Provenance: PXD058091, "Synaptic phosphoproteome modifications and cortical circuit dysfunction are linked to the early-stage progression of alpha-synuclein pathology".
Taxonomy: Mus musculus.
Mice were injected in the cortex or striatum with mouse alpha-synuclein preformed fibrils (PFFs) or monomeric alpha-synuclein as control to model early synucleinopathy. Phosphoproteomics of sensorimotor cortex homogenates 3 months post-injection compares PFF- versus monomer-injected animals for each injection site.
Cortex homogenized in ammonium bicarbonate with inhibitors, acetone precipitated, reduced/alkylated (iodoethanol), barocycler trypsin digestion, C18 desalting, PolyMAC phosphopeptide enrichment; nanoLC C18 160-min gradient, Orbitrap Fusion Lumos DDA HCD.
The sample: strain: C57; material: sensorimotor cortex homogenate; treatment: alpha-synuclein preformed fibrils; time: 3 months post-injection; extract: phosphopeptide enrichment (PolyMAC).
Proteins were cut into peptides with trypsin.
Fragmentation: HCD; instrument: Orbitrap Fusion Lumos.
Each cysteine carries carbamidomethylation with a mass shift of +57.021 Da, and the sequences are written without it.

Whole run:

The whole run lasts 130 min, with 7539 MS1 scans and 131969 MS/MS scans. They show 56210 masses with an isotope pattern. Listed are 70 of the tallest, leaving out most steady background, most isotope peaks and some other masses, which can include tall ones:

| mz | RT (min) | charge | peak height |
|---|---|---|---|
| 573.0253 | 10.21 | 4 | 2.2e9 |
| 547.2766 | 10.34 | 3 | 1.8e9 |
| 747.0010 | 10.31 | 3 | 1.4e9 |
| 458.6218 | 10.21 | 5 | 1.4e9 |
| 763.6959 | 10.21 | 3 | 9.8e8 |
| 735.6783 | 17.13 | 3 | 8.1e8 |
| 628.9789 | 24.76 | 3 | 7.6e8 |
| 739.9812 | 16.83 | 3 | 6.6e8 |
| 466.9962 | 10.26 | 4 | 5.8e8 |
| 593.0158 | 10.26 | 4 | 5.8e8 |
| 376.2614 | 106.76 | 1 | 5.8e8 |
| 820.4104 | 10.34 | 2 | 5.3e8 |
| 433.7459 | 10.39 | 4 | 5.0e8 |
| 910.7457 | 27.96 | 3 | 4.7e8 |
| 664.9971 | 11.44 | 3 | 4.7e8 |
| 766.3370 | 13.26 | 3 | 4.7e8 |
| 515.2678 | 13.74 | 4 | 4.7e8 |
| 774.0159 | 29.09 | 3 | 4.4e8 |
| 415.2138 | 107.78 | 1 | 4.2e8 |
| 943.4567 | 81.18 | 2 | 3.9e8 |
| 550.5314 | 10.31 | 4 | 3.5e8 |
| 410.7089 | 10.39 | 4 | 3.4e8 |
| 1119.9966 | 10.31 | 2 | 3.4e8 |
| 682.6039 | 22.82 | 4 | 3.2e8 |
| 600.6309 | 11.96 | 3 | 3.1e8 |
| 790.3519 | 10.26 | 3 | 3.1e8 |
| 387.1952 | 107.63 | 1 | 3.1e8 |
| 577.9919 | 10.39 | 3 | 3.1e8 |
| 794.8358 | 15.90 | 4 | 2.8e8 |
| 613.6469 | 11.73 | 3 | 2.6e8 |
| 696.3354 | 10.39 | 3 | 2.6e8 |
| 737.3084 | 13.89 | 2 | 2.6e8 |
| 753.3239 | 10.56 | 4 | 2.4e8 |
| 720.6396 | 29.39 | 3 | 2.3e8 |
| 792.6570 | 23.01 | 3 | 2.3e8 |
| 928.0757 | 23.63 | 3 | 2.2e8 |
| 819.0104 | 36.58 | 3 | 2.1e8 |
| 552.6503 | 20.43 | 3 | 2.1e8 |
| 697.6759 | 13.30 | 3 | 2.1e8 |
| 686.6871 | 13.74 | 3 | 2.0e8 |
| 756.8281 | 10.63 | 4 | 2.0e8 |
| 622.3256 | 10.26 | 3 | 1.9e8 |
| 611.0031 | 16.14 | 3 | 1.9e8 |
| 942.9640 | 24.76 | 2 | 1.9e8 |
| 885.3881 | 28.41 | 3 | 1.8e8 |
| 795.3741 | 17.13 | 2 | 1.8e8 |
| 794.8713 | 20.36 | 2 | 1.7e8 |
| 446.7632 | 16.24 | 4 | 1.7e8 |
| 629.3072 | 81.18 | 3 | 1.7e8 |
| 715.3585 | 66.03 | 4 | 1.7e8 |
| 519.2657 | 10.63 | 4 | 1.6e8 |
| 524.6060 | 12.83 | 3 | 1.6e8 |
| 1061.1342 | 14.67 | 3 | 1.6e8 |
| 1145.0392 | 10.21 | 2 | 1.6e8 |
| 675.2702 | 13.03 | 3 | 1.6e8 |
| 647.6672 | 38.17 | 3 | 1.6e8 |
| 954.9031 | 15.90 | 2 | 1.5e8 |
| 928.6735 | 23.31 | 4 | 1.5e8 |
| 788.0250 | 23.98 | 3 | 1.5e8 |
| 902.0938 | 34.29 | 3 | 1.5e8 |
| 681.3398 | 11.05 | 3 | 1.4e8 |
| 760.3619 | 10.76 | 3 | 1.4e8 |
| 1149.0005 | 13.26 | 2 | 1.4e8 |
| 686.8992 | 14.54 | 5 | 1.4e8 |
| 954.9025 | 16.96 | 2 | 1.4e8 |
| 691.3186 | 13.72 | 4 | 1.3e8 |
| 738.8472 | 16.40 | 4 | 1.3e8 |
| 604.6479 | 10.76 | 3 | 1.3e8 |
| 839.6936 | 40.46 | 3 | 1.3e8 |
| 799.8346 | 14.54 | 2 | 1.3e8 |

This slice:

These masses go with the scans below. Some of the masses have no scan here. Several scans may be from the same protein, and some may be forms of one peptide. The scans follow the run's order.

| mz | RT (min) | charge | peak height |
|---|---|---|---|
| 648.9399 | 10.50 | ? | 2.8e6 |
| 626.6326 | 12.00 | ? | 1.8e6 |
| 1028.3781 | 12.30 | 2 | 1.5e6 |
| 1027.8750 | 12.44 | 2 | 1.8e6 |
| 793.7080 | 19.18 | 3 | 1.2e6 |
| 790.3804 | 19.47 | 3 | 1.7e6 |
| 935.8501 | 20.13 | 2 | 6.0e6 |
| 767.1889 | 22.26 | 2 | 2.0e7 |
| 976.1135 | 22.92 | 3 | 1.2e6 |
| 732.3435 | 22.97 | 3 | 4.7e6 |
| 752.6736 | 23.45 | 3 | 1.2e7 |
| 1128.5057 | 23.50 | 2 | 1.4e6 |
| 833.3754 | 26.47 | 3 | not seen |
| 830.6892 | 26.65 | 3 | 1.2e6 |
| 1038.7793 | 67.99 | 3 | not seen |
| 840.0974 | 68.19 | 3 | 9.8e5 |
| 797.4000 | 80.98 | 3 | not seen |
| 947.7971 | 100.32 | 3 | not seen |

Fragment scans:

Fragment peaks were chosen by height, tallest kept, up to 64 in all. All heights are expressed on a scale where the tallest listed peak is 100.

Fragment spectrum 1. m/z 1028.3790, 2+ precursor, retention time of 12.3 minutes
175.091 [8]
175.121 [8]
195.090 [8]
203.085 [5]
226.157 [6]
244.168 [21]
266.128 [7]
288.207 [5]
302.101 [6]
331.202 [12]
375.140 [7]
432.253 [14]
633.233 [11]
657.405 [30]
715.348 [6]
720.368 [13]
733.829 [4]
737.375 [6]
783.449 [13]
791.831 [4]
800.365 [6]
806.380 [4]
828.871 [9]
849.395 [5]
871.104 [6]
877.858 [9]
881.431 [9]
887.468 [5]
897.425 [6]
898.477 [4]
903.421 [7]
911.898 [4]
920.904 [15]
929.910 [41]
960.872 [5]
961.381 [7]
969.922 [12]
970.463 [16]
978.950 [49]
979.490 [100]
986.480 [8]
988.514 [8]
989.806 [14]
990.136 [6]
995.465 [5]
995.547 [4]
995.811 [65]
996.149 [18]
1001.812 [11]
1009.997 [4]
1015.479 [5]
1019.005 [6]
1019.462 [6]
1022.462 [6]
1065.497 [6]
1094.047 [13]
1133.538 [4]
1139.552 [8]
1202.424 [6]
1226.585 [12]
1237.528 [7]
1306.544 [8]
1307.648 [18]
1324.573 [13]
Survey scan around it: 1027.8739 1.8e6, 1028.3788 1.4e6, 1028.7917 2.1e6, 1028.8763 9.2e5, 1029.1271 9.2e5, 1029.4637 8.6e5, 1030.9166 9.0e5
Annotated peaks: [(657.405, "y6"), (244.168, "y2"), (432.253, "y4"), (783.449, "y8-H3PO4"), (1324.573, "y13-H3PO4"), (331.202, "y3"), (633.233, "b6"), (881.431, "y8"), (877.858, "y17-H3PO4²⁺"), (175.091, "a2"), (1237.528, "y12-H3PO4"), (375.140, "b4"), (226.157, "y2-H2O"), (1065.497, "y10-H3PO4"), (203.085, "b2"), (806.380, "y7-H2O"), (898.477, "y9-H3PO4"), (791.831, "y15-H3PO4²⁺")]
Call: AMGDEESGDS[+79.9663]DGS[+79.9663]PKTSPK as its M+1 isotope
Reliability: 90%
Next best: AMGDEES[+79.9663]GDSDGS[+79.9663]PKTSPK as its M+1 isotope (confidence 10%)
The doubt is over which residue is modified.
From: Disks large-associated protein 3 (Dlgap3, Q6PFD5)

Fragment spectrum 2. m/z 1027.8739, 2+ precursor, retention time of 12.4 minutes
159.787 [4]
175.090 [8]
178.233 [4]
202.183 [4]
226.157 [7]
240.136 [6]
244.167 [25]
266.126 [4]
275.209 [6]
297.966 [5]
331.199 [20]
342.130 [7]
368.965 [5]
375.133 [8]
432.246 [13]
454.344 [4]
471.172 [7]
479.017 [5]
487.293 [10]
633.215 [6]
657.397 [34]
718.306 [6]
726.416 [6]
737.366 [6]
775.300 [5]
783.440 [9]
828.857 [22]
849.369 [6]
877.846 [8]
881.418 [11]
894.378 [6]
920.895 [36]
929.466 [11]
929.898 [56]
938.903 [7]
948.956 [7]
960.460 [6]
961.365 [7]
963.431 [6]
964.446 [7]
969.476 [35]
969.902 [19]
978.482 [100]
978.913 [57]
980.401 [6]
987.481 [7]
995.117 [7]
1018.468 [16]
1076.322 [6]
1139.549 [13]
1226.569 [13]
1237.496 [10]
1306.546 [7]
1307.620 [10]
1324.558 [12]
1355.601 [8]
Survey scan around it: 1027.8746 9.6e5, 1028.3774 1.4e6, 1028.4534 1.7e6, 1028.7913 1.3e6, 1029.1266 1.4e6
Annotated peaks: [(657.397, "y6"), (244.167, "y2"), (331.199, "y3"), (432.246, "y4"), (1324.558, "y13-H3PO4"), (881.418, "y8"), (783.440, "y8-H3PO4"), (175.090, "a2"), (877.846, "y17-H3PO4²⁺"), (375.133, "b4"), (226.157, "y2-H2O"), (726.416, "y7-H3PO4")]
Call: AMGDEESGDS[+79.9663]DGS[+79.9663]PKTSPK
Reliability: 90%
Next best: AMGDEES[+79.9663]GDSDGS[+79.9663]PKTSPK (confidence 10%)
The doubt is over which residue is modified.
From: Disks large-associated protein 3 (Dlgap3, Q6PFD5)

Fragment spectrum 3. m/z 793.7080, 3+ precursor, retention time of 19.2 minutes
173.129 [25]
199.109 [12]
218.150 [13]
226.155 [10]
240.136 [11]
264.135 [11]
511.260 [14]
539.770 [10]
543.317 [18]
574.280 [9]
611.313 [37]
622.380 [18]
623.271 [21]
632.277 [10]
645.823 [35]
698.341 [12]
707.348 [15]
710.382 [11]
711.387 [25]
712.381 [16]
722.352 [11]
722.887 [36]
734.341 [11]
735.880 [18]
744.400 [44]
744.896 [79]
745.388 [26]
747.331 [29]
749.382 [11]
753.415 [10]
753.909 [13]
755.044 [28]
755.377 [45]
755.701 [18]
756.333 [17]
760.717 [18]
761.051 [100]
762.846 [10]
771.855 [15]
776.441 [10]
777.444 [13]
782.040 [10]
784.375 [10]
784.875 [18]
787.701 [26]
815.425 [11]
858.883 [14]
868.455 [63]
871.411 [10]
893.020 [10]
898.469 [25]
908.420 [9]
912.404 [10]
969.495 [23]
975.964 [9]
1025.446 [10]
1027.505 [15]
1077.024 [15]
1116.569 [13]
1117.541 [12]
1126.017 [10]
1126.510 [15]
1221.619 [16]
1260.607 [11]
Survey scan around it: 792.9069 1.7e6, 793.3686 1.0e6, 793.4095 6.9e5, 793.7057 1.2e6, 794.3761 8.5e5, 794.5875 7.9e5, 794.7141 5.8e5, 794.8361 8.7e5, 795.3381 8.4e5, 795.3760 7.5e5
Annotated peaks: [(761.051, "precursor-H3PO4³⁺"), (868.455, "y8"), (747.331, "b14-H2O²⁺"), (787.701, "precursor-H2O³⁺"), (969.495, "y9"), (623.271, "b12-H2O²⁺"), (543.317, "y5"), (756.333, "b14²⁺"), (1126.510, "y21²⁺ iso1"), (1077.024, "y21-H3PO4²⁺"), (707.348, "b14-H3PO4²⁺"), (511.260, "b10-H3PO4²⁺"), (218.150, "y2"), (1116.569, "y10"), (815.425, "b8"), (710.382, "b7-H2O"), (1260.607, "y12"), (226.155, "b2"), (871.411, "y17-H3PO4²⁺"), (1126.017, "y21²⁺"), (539.770, "b11-H3PO4²⁺"), (632.277, "b12²⁺"), (975.964, "b19-H3PO4²⁺")]
Call: KPNTVSTSHS[+79.9663]GSFTPNNPDLAK
Reliability: 75%
Next best: KPNTVSTS[+79.9663]HSGSFTPNNPDLAK (confidence 10%); KPNTVS[+79.9663]TSHSGSFTPNNPDLAK (confidence 10%)
The doubt is over which residue is modified.
From: Rap1 GTPase-activating protein 1 (Rap1gap, A2ALS5)

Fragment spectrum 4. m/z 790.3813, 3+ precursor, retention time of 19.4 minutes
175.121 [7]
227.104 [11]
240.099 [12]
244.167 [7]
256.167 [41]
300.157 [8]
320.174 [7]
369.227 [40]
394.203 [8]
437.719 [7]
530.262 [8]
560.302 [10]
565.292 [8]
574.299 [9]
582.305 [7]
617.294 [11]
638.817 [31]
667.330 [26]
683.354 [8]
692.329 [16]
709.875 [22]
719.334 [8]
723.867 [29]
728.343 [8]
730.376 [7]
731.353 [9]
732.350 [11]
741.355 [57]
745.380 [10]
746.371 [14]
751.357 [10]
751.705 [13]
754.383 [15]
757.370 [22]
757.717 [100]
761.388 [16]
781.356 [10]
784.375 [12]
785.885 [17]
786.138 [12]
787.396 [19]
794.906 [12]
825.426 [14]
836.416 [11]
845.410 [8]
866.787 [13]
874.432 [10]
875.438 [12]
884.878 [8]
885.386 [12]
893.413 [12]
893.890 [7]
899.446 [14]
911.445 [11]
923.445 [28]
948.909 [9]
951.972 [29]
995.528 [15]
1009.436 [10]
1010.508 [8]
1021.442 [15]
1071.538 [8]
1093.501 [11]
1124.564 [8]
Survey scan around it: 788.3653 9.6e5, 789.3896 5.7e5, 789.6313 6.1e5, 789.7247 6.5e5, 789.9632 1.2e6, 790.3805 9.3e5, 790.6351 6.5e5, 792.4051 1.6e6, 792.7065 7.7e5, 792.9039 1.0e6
Annotated peaks: [(757.717, "precursor-H3PO4³⁺"), (256.167, "internal-LAA"), (369.227, "y3"), (638.817, "b11²⁺"), (723.867, "b13²⁺"), (951.972, "b19-H3PO4²⁺"), (667.330, "b12²⁺"), (785.885, "b15-H2O²⁺"), (995.528, "y11-H3PO4"), (754.383, "y8-H3PO4"), (825.426, "y9-H3PO4"), (784.375, "precursor-H2O³⁺"), (794.906, "b15²⁺"), (1093.501, "y11"), (836.416, "b16-H2O²⁺"), (574.299, "b10²⁺"), (1124.564, "y12-H3PO4"), (683.354, "y7-H3PO4"), (1010.508, "b9"), (565.292, "b10-H2O²⁺"), (300.157, "internal-EGL"), (175.121, "y1"), (320.174, "b2"), (582.305, "y6-H3PO4")]
Call: YRPLHNAASHEGLAATSGS[+79.9663]PPR
Reliability: 80%
Next best: YRPLHNAASHEGLAATS[+79.9663]GSPPR (confidence 15%)
The doubt is over which residue is modified.
From: Sterile alpha motif domain-containing protein 14 (Samd14, Q8K070)

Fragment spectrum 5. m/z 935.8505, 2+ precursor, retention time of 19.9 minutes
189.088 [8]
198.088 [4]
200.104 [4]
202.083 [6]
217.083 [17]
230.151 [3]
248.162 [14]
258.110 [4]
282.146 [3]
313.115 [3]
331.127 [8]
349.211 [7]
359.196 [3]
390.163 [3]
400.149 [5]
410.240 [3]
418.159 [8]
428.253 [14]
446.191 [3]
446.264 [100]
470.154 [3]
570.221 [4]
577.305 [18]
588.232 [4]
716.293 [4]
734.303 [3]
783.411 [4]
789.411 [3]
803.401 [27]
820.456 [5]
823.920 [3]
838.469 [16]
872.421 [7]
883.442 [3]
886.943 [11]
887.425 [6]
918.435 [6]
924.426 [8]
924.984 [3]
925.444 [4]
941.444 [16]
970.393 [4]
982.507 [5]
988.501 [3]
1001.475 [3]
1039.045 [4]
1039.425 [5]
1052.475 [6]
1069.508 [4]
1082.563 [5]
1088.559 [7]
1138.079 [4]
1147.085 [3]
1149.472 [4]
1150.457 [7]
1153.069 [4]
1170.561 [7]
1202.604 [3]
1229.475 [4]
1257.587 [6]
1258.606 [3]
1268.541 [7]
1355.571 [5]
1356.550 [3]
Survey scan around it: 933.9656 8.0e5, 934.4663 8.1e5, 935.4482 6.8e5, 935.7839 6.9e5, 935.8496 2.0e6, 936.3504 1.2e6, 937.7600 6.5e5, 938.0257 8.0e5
Annotated peaks: [(446.264, "y4"), (803.401, "y7"), (577.305, "y5"), (217.083, "b2"), (248.162, "y2"), (428.253, "y4-H2O"), (331.127, "b3"), (418.159, "b4"), (189.088, "a2"), (872.421, "y8-H3PO4"), (1268.541, "y11-H3PO4"), (349.211, "y3"), (202.083, "internal-NS"), (400.149, "b4-H2O"), (1039.425, "y9-H3PO4"), (1355.571, "y12-H3PO4"), (716.293, "b7-H2O"), (970.393, "y8"), (588.232, "b6-H2O"), (230.151, "y2-H2O"), (734.303, "b7"), (313.115, "b3-H2O"), (390.163, "a4")]
Call: SENSSTQS[+79.9663]S[+79.9663]PEMPTTK
Reliability: 95%
Next best: none in contention
From: Rap1 GTPase-activating protein 1 (Rap1gap, A2ALS5)

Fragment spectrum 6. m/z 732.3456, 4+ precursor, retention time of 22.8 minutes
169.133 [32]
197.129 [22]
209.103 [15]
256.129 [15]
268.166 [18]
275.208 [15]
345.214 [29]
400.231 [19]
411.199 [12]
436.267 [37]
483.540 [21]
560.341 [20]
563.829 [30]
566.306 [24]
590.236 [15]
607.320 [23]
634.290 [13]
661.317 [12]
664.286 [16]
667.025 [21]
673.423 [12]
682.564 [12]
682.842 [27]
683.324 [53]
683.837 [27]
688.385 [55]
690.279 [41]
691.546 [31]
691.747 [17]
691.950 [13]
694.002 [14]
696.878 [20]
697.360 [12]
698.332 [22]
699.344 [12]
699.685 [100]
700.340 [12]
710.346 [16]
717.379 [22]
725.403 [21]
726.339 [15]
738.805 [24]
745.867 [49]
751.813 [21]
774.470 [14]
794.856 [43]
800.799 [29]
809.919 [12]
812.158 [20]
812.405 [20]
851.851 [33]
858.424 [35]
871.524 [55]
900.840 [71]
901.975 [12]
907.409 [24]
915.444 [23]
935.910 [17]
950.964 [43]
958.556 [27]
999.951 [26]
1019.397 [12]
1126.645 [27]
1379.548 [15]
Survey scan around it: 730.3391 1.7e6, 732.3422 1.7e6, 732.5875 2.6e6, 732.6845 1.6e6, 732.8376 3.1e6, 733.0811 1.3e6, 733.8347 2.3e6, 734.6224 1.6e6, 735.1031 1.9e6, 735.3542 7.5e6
Annotated peaks: [(900.840, "b16²⁺"), (871.524, "y8"), (690.279, "b13-H3PO4²⁺"), (436.267, "y8²⁺"), (851.851, "b16-H3PO4²⁺"), (563.829, "y11²⁺"), (1126.645, "y11"), (958.556, "y9"), (738.805, "b14-H3PO4²⁺"), (725.403, "y14²⁺"), (560.341, "y5"), (1379.548, "b13-H3PO4"), (256.129, "internal-PAS"), (275.208, "y2"), (774.470, "y7"), (1019.397, "b19-H2O²⁺"), (673.423, "y6")]
Call: AEPHSEDDSRDAS[+79.9663]PPEPASPTIGLDKK
Reliability: 55%
Next best: AEPHS[+79.9663]EDDSRDASPPEPASPTIGLDKK (confidence 20%); AEPHSEDDS[+79.9663]RDASPPEPASPTIGLDKK (confidence 10%)
The doubt is over which residue is modified.
From: Sterile alpha motif domain-containing protein 14 (Samd14, Q8K070)

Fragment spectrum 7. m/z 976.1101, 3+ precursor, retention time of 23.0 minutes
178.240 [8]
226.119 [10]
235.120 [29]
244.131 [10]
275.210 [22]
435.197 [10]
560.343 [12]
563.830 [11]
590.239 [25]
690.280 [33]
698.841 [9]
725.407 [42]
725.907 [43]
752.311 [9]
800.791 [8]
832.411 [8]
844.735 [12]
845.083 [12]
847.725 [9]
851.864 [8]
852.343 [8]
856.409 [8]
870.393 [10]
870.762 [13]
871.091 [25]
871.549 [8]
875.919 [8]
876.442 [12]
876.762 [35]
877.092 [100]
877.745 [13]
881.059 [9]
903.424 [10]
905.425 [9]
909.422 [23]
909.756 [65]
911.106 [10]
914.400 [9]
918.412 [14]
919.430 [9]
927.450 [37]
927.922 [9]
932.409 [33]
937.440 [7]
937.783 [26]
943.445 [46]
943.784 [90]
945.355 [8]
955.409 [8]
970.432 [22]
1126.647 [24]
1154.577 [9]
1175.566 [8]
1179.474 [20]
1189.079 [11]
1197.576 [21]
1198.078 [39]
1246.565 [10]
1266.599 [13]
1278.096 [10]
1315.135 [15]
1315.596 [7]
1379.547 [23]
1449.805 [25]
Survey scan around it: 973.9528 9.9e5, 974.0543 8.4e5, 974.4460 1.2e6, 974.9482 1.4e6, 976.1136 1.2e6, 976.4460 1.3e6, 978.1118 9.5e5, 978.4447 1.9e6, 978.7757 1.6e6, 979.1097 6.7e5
Annotated peaks: [(943.784, "precursor-H3PO4³⁺ iso1"), (909.756, "y25³⁺ iso1"), (943.445, "precursor-H3PO4³⁺"), (725.907, "y14²⁺ iso1"), (725.407, "y14²⁺"), (1198.078, "y23-H3PO4²⁺ iso1"), (690.280, "b13-H3PO4²⁺"), (1449.805, "y14"), (1126.647, "y11"), (1379.547, "b13-H3PO4"), (909.422, "y25³⁺"), (970.432, "precursor-NH3³⁺"), (275.210, "y2"), (1197.576, "y23-H3PO4²⁺"), (560.343, "y5"), (563.830, "y11²⁺"), (1246.565, "y23²⁺"), (435.197, "b4"), (851.864, "b16-H3PO4²⁺")]
Call: AEPHSEDDSRDAS[+79.9663]PPEPASPTIGLDKK
Reliability: 45%
Next best: AEPHS[+79.9663]EDDSRDASPPEPASPTIGLDKK (confidence 10%); AEPHSEDDS[+79.9663]RDASPPEPASPTIGLDKK (confidence 5%)
The doubt is over which residue is modified.
From: Sterile alpha motif domain-containing protein 14 (Samd14, Q8K070), if the peptide is right

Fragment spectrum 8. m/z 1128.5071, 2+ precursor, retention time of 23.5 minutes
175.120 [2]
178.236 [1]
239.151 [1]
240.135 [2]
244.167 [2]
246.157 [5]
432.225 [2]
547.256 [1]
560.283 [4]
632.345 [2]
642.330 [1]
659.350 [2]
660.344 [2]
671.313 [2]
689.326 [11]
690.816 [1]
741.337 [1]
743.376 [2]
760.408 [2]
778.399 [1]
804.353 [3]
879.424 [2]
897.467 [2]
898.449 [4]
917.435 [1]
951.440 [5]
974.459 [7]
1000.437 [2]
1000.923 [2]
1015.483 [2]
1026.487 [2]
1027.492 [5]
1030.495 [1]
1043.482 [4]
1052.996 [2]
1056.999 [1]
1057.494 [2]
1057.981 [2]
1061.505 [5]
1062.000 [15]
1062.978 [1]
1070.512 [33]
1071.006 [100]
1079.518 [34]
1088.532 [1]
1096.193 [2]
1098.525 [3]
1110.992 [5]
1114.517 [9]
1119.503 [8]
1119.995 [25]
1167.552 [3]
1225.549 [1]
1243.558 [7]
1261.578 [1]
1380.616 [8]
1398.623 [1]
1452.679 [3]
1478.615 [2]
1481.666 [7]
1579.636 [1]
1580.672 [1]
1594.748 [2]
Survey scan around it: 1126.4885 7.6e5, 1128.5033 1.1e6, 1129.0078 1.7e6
Annotated peaks: [(1079.518, "precursor-H3PO4²⁺"), (1119.995, "precursor-NH3²⁺"), (689.326, "y6"), (1114.517, "y11-H3PO4"), (1119.503, "precursor-H2O²⁺"), (1380.616, "y13-H3PO4"), (1481.666, "y14-H3PO4"), (974.459, "y9"), (1243.558, "y12-H3PO4"), (951.440, "y18-H3PO4²⁺"), (246.157, "y2"), (1027.492, "b9-NH3"), (1043.482, "y10-H3PO4"), (898.449, "b8-NH3"), (560.283, "y5"), (804.353, "y7"), (1098.525, "b10-NH3"), (1452.679, "b13"), (175.120, "y1"), (660.344, "b6-NH3"), (1594.748, "y15-H3PO4"), (659.350, "b6-H2O"), (432.225, "y4"), (879.424, "y16-H3PO4²⁺"), (760.408, "b7-H2O"), (671.313, "y6-H2O"), (1015.483, "y19-H3PO4²⁺"), (1026.487, "b9-H2O"), (1000.437, "y18²⁺"), (897.467, "b8-H2O"), (240.135, "b2-NH3"), (1478.615, "y13"), (239.151, "b2-H2O"), (547.256, "b5-NH3"), (1579.636, "y14"), (917.435, "y8"), (690.816, "y13-H3PO4²⁺"), (778.399, "b7"), (741.337, "y14-H3PO4²⁺")]
Call: QKGSYLTHEAS[+79.9663]GLDEQGEAR
Reliability: 99%
Next best: none in contention
From: Cell adhesion molecule 4 (Cadm4, Q8R464)

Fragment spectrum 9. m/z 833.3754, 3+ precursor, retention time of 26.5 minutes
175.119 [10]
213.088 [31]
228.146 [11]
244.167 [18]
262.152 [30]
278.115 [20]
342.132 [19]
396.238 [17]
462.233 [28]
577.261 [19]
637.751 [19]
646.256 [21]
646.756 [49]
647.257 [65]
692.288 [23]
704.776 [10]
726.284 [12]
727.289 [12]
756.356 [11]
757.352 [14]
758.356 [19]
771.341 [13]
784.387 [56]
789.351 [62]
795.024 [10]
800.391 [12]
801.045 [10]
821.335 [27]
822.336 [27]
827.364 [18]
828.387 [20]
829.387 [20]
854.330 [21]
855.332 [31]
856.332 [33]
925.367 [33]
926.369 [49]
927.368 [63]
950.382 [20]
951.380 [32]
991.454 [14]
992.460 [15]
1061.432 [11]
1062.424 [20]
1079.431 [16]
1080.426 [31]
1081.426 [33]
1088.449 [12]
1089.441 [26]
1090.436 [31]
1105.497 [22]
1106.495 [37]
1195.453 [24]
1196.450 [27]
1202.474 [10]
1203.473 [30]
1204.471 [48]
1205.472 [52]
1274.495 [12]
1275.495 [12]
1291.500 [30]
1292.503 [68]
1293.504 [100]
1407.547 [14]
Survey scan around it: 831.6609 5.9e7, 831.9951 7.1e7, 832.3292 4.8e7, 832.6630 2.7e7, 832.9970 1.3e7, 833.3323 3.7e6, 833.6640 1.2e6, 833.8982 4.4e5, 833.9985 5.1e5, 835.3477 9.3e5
Annotated peaks: [(926.369, "y8"), (1106.495, "y20²⁺"), (1090.436, "y9 iso1"), (262.152, "y2"), (1089.441, "y9"), (827.364, "precursor-H2O³⁺"), (1275.495, "y11"), (175.119, "y1")]
Call: QGTHQRGRGSASDAYGDEAYESR
Reliability: 70%
Next best: none in contention
From: Coiled-coil domain-containing protein 7A (Ccdc7a, Q9D541), if the peptide is right

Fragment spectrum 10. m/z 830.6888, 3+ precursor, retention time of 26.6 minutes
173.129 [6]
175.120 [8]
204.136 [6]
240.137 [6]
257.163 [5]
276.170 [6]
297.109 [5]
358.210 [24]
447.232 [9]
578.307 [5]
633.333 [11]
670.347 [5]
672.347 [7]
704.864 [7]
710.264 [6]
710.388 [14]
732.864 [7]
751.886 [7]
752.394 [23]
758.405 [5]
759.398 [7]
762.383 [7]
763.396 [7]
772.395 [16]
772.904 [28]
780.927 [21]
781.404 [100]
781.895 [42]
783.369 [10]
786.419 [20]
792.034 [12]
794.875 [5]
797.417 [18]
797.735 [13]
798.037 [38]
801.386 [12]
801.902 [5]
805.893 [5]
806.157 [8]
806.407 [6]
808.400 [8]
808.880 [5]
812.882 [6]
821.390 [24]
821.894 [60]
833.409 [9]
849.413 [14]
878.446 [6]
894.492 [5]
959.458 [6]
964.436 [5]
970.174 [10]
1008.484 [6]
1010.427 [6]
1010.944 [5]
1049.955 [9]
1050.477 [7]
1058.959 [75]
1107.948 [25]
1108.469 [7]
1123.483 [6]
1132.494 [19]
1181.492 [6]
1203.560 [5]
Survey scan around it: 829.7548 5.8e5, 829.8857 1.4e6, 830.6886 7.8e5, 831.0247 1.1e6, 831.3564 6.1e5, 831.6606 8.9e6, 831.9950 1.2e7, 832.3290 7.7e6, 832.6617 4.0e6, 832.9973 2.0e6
Annotated peaks: [(1058.959, "y20-H3PO4²⁺"), (798.037, "precursor-H3PO4³⁺"), (1107.948, "y20²⁺"), (1132.494, "y21-H3PO4²⁺"), (849.413, "y8"), (633.333, "y6"), (447.232, "y4"), (175.120, "y1"), (762.383, "y7"), (276.170, "b2"), (1010.427, "y19-H3PO4²⁺"), (1181.492, "y21²⁺"), (964.436, "y9")]
Call: KFPDRLADDEGDS[+79.9663]DSESVGQSR
Reliability: 90%
Next best: none in contention
From: Tyrosine-protein kinase BAZ1B (Baz1b, Q9Z277)

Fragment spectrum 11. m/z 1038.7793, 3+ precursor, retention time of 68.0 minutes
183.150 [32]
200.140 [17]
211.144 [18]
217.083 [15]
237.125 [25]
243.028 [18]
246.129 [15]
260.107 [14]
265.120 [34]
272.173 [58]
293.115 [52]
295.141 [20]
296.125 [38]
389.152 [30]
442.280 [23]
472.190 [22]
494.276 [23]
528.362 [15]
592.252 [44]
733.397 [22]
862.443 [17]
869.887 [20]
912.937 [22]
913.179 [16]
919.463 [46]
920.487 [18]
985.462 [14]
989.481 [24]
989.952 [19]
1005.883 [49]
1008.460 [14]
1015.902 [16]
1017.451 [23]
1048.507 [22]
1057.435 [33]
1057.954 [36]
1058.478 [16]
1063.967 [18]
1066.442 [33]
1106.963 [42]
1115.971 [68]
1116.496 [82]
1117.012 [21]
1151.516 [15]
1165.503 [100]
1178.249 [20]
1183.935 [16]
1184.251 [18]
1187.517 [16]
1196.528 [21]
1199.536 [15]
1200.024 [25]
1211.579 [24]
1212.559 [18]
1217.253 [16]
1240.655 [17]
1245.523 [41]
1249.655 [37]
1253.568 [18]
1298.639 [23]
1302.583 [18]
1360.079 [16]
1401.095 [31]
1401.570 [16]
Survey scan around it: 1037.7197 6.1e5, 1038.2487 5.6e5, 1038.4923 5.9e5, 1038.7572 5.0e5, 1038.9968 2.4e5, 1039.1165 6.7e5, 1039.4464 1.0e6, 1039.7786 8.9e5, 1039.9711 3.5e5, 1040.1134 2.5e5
Annotated peaks: [(1165.503, "b20²⁺"), (1116.496, "b20-H3PO4²⁺"), (1115.971, "b19²⁺"), (592.252, "b5"), (1106.963, "b19-H2O²⁺"), (1245.523, "b21²⁺"), (296.125, "y2"), (1057.435, "b18-H2O²⁺"), (1066.442, "b18²⁺"), (1401.095, "b24-H2O²⁺"), (389.152, "internal-CLD"), (494.276, "b5-H3PO4"), (1017.451, "b18-H3PO4²⁺"), (1196.528, "b21-H3PO4²⁺"), (200.140, "b2"), (1401.570, "b24-NH3²⁺"), (1015.902, "b17²⁺"), (1199.536, "y10")]
Call: AKS[+79.9663]PQPPVEEEDEHFDDTVVCLDTYN
Reliability: 90%
Next best: none in contention
From: Heterogeneous nuclear ribonucleoprotein U (Hnrnpu, Q8VEK3)

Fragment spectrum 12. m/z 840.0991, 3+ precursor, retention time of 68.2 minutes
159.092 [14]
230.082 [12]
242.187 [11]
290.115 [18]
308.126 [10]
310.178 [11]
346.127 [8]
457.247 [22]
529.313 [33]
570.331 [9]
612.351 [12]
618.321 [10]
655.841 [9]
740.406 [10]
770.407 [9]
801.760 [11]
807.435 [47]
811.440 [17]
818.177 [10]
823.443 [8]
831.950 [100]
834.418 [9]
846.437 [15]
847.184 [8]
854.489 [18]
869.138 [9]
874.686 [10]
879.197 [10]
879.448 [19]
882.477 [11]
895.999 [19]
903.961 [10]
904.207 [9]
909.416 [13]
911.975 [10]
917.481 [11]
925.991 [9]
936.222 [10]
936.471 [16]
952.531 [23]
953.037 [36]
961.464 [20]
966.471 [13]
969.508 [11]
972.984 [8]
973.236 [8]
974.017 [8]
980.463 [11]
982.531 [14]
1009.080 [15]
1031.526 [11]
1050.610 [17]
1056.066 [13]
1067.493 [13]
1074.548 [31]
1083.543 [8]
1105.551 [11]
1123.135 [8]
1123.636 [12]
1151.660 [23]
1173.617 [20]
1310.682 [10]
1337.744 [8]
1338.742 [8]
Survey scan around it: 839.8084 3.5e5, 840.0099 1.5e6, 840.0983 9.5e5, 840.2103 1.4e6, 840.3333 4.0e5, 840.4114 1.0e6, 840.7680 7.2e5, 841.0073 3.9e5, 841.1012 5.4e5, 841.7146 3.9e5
Annotated peaks: [(831.950, "b15-H2O²⁺"), (807.435, "precursor-H3PO4³⁺"), (529.313, "y4"), (1151.660, "b10"), (457.247, "b4"), (854.489, "b7"), (811.440, "y7-H3PO4"), (1050.610, "b9"), (982.531, "y17-H3PO4²⁺"), (159.092, "imm W"), (1067.493, "y9"), (1056.066, "y18-H3PO4²⁺"), (909.416, "y7"), (966.471, "y16-NH3²⁺"), (612.351, "y5-H3PO4"), (1031.526, "y17²⁺"), (980.463, "y8"), (969.508, "y9-H3PO4"), (310.178, "b3"), (882.477, "y8-H3PO4"), (740.406, "y6-H3PO4"), (925.991, "y16-H3PO4²⁺"), (834.418, "precursor-NH3³⁺"), (570.331, "b5"), (1338.742, "b11 iso1"), (1337.744, "b11")]
Call: [-17.0265]-QVVFLQRPVTWNSAAQT[+79.9663]PERK
Reliability: 99%
Next best: none in contention
From: Raftlin-2 (Rftn2, Q8CHX7)

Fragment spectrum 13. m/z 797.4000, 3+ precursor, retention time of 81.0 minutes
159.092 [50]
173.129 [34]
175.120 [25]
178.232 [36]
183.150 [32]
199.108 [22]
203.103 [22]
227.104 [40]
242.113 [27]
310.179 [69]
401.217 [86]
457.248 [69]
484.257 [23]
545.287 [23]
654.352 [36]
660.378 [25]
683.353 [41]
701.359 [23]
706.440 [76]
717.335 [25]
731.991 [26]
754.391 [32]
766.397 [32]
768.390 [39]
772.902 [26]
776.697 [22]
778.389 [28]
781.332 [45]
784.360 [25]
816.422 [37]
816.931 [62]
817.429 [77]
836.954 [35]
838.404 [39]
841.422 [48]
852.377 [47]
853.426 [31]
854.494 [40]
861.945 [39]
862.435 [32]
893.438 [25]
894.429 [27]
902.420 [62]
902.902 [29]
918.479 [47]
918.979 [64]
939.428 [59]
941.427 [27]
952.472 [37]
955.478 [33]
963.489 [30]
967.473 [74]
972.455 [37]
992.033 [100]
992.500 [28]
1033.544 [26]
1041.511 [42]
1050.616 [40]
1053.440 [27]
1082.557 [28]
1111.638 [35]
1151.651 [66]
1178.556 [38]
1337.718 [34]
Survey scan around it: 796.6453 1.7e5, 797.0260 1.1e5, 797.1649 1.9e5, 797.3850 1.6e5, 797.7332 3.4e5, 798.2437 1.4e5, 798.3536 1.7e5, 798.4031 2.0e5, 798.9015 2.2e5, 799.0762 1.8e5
Relative to scan 12, the neutral mass is about 128.10 Da lighter. The peaks in common include scan 12's b3, b4, b7, b9 and b10. Shifted by that mass, divided by the ion's charge: scan 12's y4 to 401.217 (y3 here), y7 to 781.332 (y6 here), y8 to 852.377 (y7 here), y17²⁺ to 967.473 (y16²⁺ here).
Annotated peaks: [(992.033, "y17-H3PO4²⁺"), (401.217, "y3"), (967.473, "y16²⁺"), (457.248, "b4"), (310.179, "b3"), (1151.651, "b10"), (918.979, "y16-H3PO4²⁺ iso1"), (902.420, "y15-NH3²⁺"), (159.092, "imm W"), (841.422, "y8-H3PO4"), (852.377, "y7"), (918.479, "y16-H3PO4²⁺"), (781.332, "y6"), (683.353, "y6-H3PO4"), (854.494, "b7"), (227.104, "internal-PE"), (1050.616, "b9"), (861.945, "y15-H3PO4²⁺"), (955.478, "y9-H3PO4"), (754.391, "y7-H3PO4"), (1053.440, "y9"), (660.378, "b11-H2O²⁺"), (175.120, "y1"), (484.257, "y4-H3PO4"), (199.108, "internal-PE-CO")]
Call: [-17.0265]-QVVFLQRPVTWNSAAQT[+79.9663]PER
Reliability: 99%
Next best: none in contention
From: Raftlin-2 (Rftn2, Q8CHX7)

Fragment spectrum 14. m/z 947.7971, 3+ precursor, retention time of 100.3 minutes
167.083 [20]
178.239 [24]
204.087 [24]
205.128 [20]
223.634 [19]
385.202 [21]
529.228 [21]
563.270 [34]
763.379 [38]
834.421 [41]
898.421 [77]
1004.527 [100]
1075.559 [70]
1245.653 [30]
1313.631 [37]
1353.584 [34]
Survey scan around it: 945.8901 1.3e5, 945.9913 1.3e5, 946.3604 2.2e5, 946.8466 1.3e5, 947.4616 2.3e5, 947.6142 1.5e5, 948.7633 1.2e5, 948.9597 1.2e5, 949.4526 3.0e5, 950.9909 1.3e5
Annotated peaks: [(1004.527, "y10"), (1075.559, "y11"), (834.421, "y8"), (763.379, "y7"), (563.270, "y5"), (1245.653, "y13")]
Call: S[+79.9663]NSVTAGVQADLELEGLAGLATVATEDK as its M+2 isotope
Reliability: 20%
Next best: S[+79.9663]N[+0.9840]SVTAGVQADLELEGLAGLATVATEDK as its M+1 isotope (confidence 15%); SNS[+79.9663]VTAGVQADLELEGLAGLATVATEDK as its M+2 isotope (confidence 15%); SNSVT[+79.9663]AGVQADLELEGLAGLATVATEDK as its M+2 isotope (confidence 10%)
From: Disks large-associated protein 3 (Dlgap3, Q6PFD5), if the peptide is right

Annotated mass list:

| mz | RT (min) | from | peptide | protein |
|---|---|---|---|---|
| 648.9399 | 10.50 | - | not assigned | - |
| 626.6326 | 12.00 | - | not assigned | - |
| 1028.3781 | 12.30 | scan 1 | AMGDEESGDS[+79.9663]DGS[+79.9663]PKTSPK as its M+1 isotope (site uncertain) | Dlgap3 |
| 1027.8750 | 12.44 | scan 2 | AMGDEESGDS[+79.9663]DGS[+79.9663]PKTSPK (site uncertain) | Dlgap3 |
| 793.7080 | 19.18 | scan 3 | KPNTVSTSHS[+79.9663]GSFTPNNPDLAK (site uncertain) | Rap1gap |
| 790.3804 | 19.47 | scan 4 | YRPLHNAASHEGLAATSGS[+79.9663]PPR (site uncertain) | Samd14 |
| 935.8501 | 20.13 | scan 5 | SENSSTQS[+79.9663]S[+79.9663]PEMPTTK | Rap1gap |
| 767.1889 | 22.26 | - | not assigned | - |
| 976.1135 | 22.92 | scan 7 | AEPHSEDDSRDAS[+79.9663]PPEPASPTIGLDKK (only a guess) | Samd14, if the peptide is right |
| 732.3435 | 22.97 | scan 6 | AEPHSEDDSRDAS[+79.9663]PPEPASPTIGLDKK (site uncertain) | Samd14 |
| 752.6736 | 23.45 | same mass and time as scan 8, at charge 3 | QKGSYLTHEAS[+79.9663]GLDEQGEAR | Cadm4 |
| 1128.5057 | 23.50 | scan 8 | QKGSYLTHEAS[+79.9663]GLDEQGEAR | Cadm4 |
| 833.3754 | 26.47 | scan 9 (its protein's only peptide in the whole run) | QGTHQRGRGSASDAYGDEAYESR (uncertain) | Ccdc7a, if the peptide is right (rests on one peptide) |
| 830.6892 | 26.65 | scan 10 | KFPDRLADDEGDS[+79.9663]DSESVGQSR | Baz1b |
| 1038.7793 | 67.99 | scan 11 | AKS[+79.9663]PQPPVEEEDEHFDDTVVCLDTYN | Hnrnpu |
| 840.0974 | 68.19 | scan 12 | [-17.0265]-QVVFLQRPVTWNSAAQT[+79.9663]PERK | Rftn2 |
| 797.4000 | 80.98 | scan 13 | [-17.0265]-QVVFLQRPVTWNSAAQT[+79.9663]PER | Rftn2 |
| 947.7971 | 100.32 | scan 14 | S[+79.9663]NSVTAGVQADLELEGLAGLATVATEDK as its M+2 isotope (only a guess) | Dlgap3, if the peptide is right |

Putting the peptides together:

- Scans 3 and 5: 2 peptides of Rap1 GTPase-activating protein 1 (Rap1gap, A2ALS5). These scans cover residues 451-472 and 534-549 of its 663 residues.
- Scans 4 and 6: 2 peptides of Sterile alpha motif domain-containing protein 14 (Samd14, Q8K070). These scans cover residues 122-143 and 161-187 of its 417 residues. Scan 7 may belong here too.
- Scans 12 and 13: 2 peptides of Raftlin-2 (Rftn2, Q8CHX7). These scans cover residues 392-412 of its 500 residues.